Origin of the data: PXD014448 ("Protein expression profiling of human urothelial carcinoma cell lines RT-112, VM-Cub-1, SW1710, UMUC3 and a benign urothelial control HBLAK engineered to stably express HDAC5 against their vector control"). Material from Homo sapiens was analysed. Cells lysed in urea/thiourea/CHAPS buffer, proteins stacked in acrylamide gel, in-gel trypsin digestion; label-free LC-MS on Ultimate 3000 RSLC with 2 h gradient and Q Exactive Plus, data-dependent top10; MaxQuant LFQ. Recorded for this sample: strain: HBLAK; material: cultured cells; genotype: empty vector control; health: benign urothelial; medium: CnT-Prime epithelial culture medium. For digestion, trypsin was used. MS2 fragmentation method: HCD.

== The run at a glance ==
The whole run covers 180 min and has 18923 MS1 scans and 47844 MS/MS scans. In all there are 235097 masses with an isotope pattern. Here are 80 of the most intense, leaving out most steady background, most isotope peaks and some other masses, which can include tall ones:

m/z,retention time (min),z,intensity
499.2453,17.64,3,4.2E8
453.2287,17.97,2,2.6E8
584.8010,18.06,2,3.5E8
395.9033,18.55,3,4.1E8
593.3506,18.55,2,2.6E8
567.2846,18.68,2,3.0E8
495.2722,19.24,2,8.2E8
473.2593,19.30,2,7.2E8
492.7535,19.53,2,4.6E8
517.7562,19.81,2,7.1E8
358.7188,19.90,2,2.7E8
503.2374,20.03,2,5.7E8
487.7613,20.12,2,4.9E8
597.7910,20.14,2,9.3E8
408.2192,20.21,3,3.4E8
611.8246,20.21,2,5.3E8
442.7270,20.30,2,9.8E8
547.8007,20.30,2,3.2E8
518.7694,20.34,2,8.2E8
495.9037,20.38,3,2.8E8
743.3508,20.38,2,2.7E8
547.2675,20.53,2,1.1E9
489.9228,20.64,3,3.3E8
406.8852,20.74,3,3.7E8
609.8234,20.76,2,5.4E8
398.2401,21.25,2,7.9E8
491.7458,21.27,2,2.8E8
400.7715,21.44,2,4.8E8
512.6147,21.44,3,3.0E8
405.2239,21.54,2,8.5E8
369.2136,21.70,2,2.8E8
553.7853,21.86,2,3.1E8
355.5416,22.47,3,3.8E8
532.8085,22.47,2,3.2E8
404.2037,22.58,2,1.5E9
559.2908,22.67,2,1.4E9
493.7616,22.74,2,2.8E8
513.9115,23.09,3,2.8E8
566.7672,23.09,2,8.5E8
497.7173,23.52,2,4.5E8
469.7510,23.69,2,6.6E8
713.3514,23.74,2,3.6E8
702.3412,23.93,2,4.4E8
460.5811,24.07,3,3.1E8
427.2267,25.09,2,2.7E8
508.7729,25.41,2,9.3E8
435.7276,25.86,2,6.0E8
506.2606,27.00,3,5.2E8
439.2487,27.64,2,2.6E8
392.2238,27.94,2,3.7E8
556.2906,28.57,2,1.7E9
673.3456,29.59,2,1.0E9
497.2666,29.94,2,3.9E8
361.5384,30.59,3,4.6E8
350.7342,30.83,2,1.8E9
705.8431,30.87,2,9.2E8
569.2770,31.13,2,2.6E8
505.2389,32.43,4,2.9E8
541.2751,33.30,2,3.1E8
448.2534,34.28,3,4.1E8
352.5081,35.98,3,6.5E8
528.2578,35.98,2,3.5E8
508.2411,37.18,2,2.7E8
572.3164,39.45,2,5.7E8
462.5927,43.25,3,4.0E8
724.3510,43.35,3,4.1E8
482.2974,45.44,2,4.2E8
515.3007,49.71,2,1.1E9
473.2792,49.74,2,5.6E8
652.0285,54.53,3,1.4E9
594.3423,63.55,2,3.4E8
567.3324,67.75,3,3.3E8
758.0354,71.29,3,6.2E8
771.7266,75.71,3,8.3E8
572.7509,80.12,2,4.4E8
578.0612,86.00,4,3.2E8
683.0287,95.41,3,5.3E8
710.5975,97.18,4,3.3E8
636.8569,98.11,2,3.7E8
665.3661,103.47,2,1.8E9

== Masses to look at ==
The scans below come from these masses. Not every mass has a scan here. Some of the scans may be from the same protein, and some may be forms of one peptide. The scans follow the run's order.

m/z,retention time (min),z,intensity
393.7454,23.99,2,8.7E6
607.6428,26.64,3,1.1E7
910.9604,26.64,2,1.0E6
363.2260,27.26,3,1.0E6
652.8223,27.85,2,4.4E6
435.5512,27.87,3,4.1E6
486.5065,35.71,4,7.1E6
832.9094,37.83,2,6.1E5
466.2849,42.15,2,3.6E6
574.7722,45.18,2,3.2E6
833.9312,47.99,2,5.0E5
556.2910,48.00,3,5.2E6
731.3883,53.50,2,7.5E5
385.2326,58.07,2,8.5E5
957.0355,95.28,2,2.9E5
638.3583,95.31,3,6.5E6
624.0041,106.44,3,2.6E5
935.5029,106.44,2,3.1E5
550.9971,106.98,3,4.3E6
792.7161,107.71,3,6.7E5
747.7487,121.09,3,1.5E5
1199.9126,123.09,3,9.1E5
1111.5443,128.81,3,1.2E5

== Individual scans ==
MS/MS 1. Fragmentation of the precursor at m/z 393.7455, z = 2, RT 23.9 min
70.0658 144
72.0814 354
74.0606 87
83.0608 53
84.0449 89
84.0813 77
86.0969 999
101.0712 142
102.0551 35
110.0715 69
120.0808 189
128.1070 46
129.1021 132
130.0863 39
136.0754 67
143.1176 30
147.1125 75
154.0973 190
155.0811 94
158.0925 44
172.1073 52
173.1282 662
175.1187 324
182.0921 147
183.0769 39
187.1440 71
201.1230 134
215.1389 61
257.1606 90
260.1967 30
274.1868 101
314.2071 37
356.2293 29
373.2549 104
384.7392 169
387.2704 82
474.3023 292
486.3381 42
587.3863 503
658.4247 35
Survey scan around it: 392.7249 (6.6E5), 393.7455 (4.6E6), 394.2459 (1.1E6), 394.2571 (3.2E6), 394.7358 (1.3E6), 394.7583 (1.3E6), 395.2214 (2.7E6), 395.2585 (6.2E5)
Match: QALSLVR (firm)
From: Laminin subunit gamma-2 (LAMC2, Q13753)
Peak identities:
175.12	y1
274.19	y2
387.27	y3
474.30	y4
587.39	y5
658.42	y6
158.09	y1-NH3
257.16	y2-NH3
182.09	b2-H2O
183.08	b2-NH3
101.07	a1
172.11	a2
384.74	prec-H2O²⁺
173.13	int(LS-CO)
201.12	int(LS)
314.21	int(LSL)
72.08	immonium V
84.04	immonium Q-NH3
86.10	immonium L/I

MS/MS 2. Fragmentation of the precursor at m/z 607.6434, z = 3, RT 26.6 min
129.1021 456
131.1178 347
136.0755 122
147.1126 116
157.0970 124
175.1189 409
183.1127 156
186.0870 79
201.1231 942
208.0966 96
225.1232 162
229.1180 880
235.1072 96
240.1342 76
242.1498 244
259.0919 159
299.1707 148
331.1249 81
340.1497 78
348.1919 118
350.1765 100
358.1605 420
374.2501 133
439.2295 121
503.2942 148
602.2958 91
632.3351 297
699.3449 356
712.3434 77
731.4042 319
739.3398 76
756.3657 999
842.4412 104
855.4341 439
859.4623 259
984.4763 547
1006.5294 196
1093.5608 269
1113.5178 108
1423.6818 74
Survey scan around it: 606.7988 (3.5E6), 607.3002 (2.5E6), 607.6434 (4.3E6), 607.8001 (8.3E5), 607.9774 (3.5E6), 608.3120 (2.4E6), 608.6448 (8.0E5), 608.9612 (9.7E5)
Match: LQGVSDQSFQVEEAKR (firm)
From: Laminin subunit gamma-2 (LAMC2, Q13753)
Peak identities:
175.12	y1
374.25	y3
503.29	y4
632.34	y5
731.40	y6
859.46	y7
1006.53	y8
1093.56	y9
1423.68	y12
712.34	y12²⁺
242.15	b2
299.17	b3
842.44	y7-NH3
225.12	b2-NH3
331.12	int(SDQ)
340.15	int(VEE-H2O)
358.16	int(VEE)

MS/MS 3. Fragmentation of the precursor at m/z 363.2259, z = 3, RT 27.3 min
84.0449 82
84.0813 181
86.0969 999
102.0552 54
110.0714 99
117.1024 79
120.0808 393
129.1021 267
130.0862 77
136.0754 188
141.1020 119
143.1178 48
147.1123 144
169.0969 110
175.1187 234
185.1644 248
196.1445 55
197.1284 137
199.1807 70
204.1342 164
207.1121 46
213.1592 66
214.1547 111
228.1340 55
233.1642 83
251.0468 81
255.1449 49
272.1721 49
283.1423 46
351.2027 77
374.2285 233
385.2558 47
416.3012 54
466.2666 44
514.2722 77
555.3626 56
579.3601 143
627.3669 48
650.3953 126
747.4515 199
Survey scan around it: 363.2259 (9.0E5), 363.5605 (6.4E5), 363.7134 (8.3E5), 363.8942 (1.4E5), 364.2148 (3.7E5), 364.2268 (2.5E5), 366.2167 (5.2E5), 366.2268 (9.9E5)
Match: VQLPAYLKR (firm)
From: CDGSH iron-sulfur domain-containing protein 2 (CISD2, Q8N5K1)
Peak identities:
175.12	y1
416.30	y3
579.36	y4
650.40	y5
747.45	y6
374.23	y6²⁺
228.13	b2
141.10	int(PA-CO)
169.10	int(PA)
84.04	immonium Q-NH3
84.08	immonium K-NH3
86.10	immonium L/I
136.08	immonium Y

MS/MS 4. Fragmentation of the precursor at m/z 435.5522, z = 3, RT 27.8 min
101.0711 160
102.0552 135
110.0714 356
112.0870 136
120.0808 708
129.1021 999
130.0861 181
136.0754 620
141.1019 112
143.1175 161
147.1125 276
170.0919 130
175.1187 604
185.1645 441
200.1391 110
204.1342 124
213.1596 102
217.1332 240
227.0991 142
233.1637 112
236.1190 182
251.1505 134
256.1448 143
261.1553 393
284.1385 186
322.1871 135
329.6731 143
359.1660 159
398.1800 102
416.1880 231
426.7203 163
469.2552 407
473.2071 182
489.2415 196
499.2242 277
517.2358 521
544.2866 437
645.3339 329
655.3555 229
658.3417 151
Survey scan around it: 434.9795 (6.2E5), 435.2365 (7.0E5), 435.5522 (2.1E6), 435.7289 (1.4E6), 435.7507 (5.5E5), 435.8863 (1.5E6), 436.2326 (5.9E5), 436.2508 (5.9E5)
Match: RSDGTPFPWNK (firm)
From: Endoplasmic reticulum aminopeptidase 1 (ERAP1, Q9NZ08)
Peak identities:
147.11	y1
261.16	y2
544.29	y4
359.17	b3
416.19	b4
517.24	b5
129.10	y1-H2O
130.09	y1-NH3
398.18	b4-H2O
499.22	b5-H2O
489.24	a5
112.09	immonium R-NH3
120.08	immonium F

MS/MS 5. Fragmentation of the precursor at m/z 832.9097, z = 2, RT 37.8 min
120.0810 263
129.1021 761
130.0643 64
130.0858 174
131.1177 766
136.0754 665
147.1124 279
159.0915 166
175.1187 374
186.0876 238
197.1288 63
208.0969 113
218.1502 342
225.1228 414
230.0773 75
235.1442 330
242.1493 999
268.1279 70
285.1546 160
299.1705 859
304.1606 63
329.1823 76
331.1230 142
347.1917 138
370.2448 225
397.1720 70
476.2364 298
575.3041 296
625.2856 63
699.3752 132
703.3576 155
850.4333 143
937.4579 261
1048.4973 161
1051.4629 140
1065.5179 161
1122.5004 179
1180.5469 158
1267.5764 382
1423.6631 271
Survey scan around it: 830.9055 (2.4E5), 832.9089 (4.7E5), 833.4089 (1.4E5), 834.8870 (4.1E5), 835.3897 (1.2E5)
Compared with scan 2, the neutral mass is about 156.10 Da lighter. Recurring here: scan 2's b2 and b3. Moved by the same mass: scan 2's y3 to 218.15 (y2 here), y4 to 347.19 (y3 here), y5 to 476.24 (y4 here), y6 to 575.30 (y5 here), y7 to 703.36 (y6 here).
Match: LQGVSDQSFQVEEAK (firm)
From: Laminin subunit gamma-2 (LAMC2, Q13753)
Peak identities:
147.11	y1
218.15	y2
347.19	y3
476.24	y4
575.30	y5
703.36	y6
850.43	y7
937.46	y8
1065.52	y9
1180.55	y10
1267.58	y11
1423.66	y13
242.15	b2
299.17	b3
129.10	y1-H2O
130.09	y1-NH3
329.18	y3-H2O
1048.50	y9-NH3
625.29	y11-H2O²⁺
225.12	b2-NH3
186.09	int(QG)
285.15	int(QGV)
331.12	int(SDQ)
120.08	immonium F

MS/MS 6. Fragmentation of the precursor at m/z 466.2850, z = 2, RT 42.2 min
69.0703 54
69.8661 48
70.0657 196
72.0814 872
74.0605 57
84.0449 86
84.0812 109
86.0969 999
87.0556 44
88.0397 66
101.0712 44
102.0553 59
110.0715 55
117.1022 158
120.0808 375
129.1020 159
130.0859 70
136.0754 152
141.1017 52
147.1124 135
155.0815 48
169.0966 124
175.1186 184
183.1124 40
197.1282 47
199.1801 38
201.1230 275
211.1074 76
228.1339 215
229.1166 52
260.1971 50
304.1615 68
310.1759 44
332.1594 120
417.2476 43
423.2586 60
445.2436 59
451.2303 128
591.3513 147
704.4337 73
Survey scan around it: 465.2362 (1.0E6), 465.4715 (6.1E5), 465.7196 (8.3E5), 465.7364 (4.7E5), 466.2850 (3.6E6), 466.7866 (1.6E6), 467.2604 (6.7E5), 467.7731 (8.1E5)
Relative to scan 3, this peptide measures about 156.10 Da lighter. The peaks in common include scan 3's b2. Shifted by that mass: scan 3's y3 to 260.20 (y2 here), y4 to 423.26 (y3 here), y6 to 591.35 (y5 here).
Match: VQLPAYLK (firm)
From: CDGSH iron-sulfur domain-containing protein 2 (CISD2, Q8N5K1)
Peak identities:
147.11	y1
260.20	y2
423.26	y3
591.35	y5
704.43	y6
228.13	b2
129.10	y1-H2O
130.09	y1-NH3
211.11	b2-NH3
141.10	int(PA-CO)
169.10	int(PA)
332.16	int(PAY)
445.24	int(LPAY)
70.07	immonium P
72.08	immonium V
84.04	immonium Q-NH3
84.08	immonium K-NH3
86.10	immonium L/I
101.07	immonium Q
136.08	immonium Y

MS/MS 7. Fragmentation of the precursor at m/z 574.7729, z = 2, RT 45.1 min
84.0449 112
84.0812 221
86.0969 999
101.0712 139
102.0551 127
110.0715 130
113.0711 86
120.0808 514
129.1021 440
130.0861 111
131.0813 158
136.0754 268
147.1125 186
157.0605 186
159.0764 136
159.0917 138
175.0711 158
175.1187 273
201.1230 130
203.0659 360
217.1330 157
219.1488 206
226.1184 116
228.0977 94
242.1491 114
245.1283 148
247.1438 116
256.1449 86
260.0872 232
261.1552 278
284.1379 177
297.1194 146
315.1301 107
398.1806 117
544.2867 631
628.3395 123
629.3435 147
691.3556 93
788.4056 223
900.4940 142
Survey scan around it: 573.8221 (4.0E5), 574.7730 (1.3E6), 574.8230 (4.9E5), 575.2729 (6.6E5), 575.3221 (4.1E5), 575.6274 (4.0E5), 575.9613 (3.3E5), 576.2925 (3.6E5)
Relative to scan 4, this peptide measures about 156.10 Da lighter. Shared peaks include that scan's y1, y2 and y4. Shifted by that mass: that scan's b3 to 203.07 (b2 here), b4 to 260.09 (b3 here).
Match: SDGTPFPWNK (firm)
From: Endoplasmic reticulum aminopeptidase 1 (ERAP1, Q9NZ08)
Peak identities:
147.11	y1
261.16	y2
544.29	y4
691.36	y5
788.41	y6
203.07	b2
260.09	b3
129.10	y1-H2O
130.09	y1-NH3
175.07	a2
398.18	int(PWN)
84.08	immonium K-NH3
120.08	immonium F
159.09	immonium W

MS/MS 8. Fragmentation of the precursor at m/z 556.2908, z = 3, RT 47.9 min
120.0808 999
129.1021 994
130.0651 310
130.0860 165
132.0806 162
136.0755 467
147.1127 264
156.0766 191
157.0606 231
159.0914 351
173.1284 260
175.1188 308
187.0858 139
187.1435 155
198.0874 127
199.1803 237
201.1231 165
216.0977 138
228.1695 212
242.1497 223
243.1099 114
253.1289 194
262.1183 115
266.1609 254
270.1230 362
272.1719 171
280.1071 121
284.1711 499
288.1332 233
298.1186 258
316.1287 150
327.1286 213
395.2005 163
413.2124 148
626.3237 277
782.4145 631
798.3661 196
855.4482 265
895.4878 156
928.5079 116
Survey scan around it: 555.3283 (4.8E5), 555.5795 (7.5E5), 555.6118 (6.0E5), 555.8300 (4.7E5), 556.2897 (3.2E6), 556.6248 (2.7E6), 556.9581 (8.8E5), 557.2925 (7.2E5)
Match: EWIQNTLGVNVEHK (firm)
From: Alkyldihydroxyacetonephosphate synthase, peroxisomal (AGPS, O00116)
Peak identities:
147.11	y1
284.17	y2
413.21	y3
626.32	y5
782.41	y7
316.13	b2
129.10	y1-H2O
130.09	y1-NH3
266.16	y2-H2O
395.20	y3-H2O
298.12	b2-H2O
288.13	a2
159.09	immonium W

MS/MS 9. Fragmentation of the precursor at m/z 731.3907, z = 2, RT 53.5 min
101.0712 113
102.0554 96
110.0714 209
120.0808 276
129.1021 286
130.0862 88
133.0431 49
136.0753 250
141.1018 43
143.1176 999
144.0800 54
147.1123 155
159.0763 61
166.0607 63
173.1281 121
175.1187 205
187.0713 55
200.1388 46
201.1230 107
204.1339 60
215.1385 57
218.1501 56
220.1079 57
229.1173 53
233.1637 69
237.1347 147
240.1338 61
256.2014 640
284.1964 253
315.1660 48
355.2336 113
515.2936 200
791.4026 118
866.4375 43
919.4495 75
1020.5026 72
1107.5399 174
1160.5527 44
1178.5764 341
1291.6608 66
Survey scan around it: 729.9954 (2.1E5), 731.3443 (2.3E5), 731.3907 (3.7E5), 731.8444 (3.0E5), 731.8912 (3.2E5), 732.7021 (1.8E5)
Match: (cam)-ILASTQFEPTAAR (fair)
From: Endoplasmic reticulum aminopeptidase 1 (ERAP1, Q9NZ08), if the peptide is right
Peak identities:
175.12	y1
515.29	y5
791.40	y7
1020.50	y9
1107.54	y10
1178.58	y11
1291.66	y12
284.20	b2
355.23	b3
143.12	a1
256.20	a2
159.08	int(AS)
101.07	immonium Q
102.06	immonium E
120.08	immonium F

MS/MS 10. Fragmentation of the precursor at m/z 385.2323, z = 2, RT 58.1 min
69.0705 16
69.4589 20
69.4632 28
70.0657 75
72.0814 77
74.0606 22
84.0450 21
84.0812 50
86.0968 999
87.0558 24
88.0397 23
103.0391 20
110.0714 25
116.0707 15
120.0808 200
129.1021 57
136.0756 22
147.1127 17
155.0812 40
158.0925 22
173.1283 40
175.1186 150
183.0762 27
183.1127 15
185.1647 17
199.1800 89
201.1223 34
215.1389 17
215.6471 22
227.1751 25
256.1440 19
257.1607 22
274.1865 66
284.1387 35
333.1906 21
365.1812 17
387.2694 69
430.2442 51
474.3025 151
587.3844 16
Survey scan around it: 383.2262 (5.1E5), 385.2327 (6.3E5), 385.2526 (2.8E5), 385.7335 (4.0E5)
Against scan 1, the neutral mass is about 17.03 Da lighter. The peaks in common include that scan's y1, y2, y3, y4 and y5.
Match: (pyro)-QALSLVR (firm)
From: Laminin subunit gamma-2 (LAMC2, Q13753)
Peak identities:
175.12	y1
274.19	y2
387.27	y3
474.30	y4
587.38	y5
183.08	b2
158.09	y1-NH3
257.16	y2-NH3
365.18	b4-H2O
84.05	a1
155.08	a2
173.13	int(LS-CO)
183.11	int(LS-H2O)
201.12	int(LS)
72.08	immonium V
86.10	immonium L/I

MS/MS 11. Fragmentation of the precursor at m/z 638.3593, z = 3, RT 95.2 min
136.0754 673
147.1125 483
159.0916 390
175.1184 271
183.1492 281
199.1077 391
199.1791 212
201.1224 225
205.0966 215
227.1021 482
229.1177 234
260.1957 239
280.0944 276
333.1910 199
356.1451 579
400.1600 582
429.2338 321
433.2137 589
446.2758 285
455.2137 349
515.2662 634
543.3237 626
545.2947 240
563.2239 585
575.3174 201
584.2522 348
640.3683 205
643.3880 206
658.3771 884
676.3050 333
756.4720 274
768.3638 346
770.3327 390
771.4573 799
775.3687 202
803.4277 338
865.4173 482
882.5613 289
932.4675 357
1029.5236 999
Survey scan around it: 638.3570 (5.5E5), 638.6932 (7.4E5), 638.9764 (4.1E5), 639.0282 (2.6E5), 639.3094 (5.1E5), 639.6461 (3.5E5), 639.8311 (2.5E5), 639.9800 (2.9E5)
Match: TKTDVLILPEEVEWIK (firm)
From: Endoplasmic reticulum aminopeptidase 1 (ERAP1, Q9NZ08)
Peak identities:
147.11	y1
260.20	y2
446.28	y3
575.32	y4
803.43	y6
932.47	y7
1029.52	y8
515.27	y8²⁺
545.29	b5
658.38	b6
771.46	b7
640.37	b6-H2O
356.15	int(PEE)
429.23	int(TDVL)
455.21	int(PEEV)
584.25	int(PEEVE)
770.33	int(PEEVEW)
159.09	immonium W

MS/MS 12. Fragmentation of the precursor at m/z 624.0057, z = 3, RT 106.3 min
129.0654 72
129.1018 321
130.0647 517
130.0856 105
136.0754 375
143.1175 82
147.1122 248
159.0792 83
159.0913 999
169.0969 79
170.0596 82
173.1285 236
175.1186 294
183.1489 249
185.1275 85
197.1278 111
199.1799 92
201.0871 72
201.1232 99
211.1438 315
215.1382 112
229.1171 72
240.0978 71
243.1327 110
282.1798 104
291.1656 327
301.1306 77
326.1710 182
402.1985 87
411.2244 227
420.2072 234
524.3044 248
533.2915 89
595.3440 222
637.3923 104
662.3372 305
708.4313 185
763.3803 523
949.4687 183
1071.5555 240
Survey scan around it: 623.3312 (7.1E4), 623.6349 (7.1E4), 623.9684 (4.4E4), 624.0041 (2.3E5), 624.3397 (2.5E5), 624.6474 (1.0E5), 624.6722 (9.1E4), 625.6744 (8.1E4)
Match: IPIAEIAVNWTEIEGSK (firm)
From: Dolichyl-phosphate beta-glucosyltransferase (ALG5, Q9Y673)
Peak identities:
147.11	y1
291.17	y3
420.21	y4
533.29	y5
662.34	y6
763.38	y7
949.47	y8
211.14	b2
524.30	b5
637.39	b6
708.43	b7
129.10	y1-H2O
130.09	y1-NH3
402.20	y4-H2O
183.15	a2
185.13	int(IA)
201.09	int(AE)
215.14	int(EI-CO)
243.13	int(EI)
282.18	int(PIA)
301.13	int(NW)
411.22	int(PIAE)
595.34	int(PIAEIA)
159.09	immonium W

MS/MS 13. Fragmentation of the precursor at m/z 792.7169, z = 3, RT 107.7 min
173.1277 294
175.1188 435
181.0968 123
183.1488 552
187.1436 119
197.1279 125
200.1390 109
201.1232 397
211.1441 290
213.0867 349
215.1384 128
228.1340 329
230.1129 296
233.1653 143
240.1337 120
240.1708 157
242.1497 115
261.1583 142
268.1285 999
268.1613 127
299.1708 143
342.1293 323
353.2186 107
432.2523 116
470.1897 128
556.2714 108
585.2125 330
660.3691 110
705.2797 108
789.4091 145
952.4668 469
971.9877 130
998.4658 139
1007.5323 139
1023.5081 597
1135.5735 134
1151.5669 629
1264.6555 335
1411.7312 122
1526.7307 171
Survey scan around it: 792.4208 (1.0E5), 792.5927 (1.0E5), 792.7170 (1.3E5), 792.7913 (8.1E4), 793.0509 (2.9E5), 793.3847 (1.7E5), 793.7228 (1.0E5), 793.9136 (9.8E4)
Match: (ac)-AGPLPDEQDFIQAYEEVREK (firm)
From: Isoform 9 of Plectin (PLEC, Q15149-9)
Peak identities:
432.25	y3
660.37	y5
789.41	y6
952.47	y7
1023.51	y8
1151.57	y9
1264.66	y10
1411.73	y11
1526.73	y12
998.47	y16²⁺
268.13	b3
240.13	a3
183.15	int(PL-CO)
211.14	int(PL)
213.09	int(PD)
233.17	int(FI-CO)
242.15	int(IQ)
261.16	int(FI)
342.13	int(PDE)
470.19	int(PDEQ)
585.21	int(PDEQD)

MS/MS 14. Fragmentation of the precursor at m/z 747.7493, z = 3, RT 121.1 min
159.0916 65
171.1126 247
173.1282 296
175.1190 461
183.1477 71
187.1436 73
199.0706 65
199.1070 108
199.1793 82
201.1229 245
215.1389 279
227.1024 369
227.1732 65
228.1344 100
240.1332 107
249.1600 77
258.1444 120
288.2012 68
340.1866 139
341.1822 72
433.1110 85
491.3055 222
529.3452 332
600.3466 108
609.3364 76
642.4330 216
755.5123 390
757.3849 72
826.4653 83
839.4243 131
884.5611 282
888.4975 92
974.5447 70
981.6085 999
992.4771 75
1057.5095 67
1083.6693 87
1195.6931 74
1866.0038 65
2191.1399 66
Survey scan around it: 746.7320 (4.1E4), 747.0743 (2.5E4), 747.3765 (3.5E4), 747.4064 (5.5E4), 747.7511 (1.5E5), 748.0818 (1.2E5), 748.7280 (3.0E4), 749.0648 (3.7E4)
Match: LGSLGDVDSTTLTPELLLQIR (firm)
From: Sec1 family domain-containing protein 2 (SCFD2, Q8WU76)
Peak identities:
175.12	y1
288.20	y2
529.35	y4
642.43	y5
755.51	y6
884.56	y7
981.61	y8
491.31	y8²⁺
171.11	b2
258.14	b3
240.13	b3-H2O
173.13	int(SL-CO)
187.14	int(TL-CO)
199.11	int(TP)
199.18	int(LL-CO)
201.12	int(SL)
215.14	int(TL)
227.10	int(PE)
227.17	int(LL)
340.19	int(PEL)

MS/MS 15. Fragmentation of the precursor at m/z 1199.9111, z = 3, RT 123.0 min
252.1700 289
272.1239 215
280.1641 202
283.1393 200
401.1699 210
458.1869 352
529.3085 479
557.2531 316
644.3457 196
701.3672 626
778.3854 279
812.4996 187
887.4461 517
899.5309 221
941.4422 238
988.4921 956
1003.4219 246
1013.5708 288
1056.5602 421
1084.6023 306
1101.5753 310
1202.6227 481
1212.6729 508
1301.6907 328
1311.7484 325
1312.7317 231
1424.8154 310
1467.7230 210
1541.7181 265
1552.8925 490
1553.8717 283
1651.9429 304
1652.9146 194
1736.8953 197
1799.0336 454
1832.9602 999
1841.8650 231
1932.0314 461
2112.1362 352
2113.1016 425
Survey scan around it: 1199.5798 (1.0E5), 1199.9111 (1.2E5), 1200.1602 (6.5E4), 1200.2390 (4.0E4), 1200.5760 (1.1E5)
Match: none found

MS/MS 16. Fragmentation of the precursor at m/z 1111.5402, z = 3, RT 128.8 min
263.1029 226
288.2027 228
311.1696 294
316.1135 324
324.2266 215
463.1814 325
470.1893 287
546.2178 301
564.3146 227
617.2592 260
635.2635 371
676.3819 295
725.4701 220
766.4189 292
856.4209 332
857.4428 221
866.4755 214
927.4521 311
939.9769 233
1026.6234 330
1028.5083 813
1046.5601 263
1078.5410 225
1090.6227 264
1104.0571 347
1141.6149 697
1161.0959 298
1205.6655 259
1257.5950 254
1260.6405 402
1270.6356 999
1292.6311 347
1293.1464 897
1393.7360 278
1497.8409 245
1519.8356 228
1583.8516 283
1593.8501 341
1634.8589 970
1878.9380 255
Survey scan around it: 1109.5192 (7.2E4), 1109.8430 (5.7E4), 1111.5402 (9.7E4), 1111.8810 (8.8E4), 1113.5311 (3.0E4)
Match: TAFDEAIAELDTLN(deam)EDSYKDSTLIM(ox)QLLR (tentative) or TAFDEAIAELDTLNEDSYKDSTLIM(ox)QLLR isolated at M+1 (speculative)
The 1 Da shift has two readings: isotope or deamidation.
From: 14-3-3 protein theta (YWHAQ, P27348), if the peptide is right
Peak identities for the first candidate:
288.20	y2
676.38	y5
1090.62	y9
1205.67	y10
1583.85	y13
1028.51	y17²⁺
1257.60	y21²⁺
1293.15	y22²⁺
635.26	b6
725.47	y6-CH4SO
1026.62	y9-CH4SO
1878.94	y16-CH4SO
546.22	b5-H2O
617.26	b6-H2O
316.11	int(DEA)
463.18	int(AFDE)

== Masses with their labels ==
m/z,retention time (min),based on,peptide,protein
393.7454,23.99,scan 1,QALSLVR,LAMC2
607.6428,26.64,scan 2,LQGVSDQSFQVEEAKR,LAMC2
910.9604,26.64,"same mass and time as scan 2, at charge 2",LQGVSDQSFQVEEAKR,LAMC2
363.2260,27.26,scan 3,VQLPAYLKR,CISD2
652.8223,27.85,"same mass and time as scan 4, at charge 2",RSDGTPFPWNK,ERAP1
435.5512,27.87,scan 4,RSDGTPFPWNK,ERAP1
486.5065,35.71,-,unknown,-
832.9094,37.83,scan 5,LQGVSDQSFQVEEAK,LAMC2
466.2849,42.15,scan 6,VQLPAYLK,CISD2
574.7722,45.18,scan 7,SDGTPFPWNK,ERAP1
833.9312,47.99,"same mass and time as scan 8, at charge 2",EWIQNTLGVNVEHK,AGPS
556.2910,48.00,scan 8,EWIQNTLGVNVEHK,AGPS
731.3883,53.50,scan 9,(cam)-ILASTQFEPTAAR (uncertain),"ERAP1, if the peptide is right"
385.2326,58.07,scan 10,(pyro)-QALSLVR,LAMC2
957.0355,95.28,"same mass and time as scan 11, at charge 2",TKTDVLILPEEVEWIK,ERAP1
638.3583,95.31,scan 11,TKTDVLILPEEVEWIK,ERAP1
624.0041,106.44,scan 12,IPIAEIAVNWTEIEGSK,ALG5
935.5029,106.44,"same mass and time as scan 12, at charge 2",IPIAEIAVNWTEIEGSK,ALG5
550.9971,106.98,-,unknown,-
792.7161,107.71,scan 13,(ac)-AGPLPDEQDFIQAYEEVREK,PLEC
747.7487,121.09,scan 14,LGSLGDVDSTTLTPELLLQIR,SCFD2
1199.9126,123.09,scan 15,unknown,-
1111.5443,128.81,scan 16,TAFDEAIAELDTLN(deam)EDSYKDSTLIM(ox)QLLR (uncertain),"YWHAQ, if the peptide is right"

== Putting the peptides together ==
- Scans 1, 2, 5 and 10: 3 peptides of Laminin subunit gamma-2 (LAMC2, Q13753). These scans cover residues 788-794 and 858-873 of its 1193 residues.
- Scans 3 and 6: 2 peptides of CDGSH iron-sulfur domain-containing protein 2 (CISD2, Q8N5K1). These scans cover residues 12-20 of its 135 residues.
- Scans 4, 7 and 11: 3 peptides of Endoplasmic reticulum aminopeptidase 1 (ERAP1, Q9NZ08). These scans cover residues 41-51 and 584-599 of its 941 residues. Scan 9 may belong here too.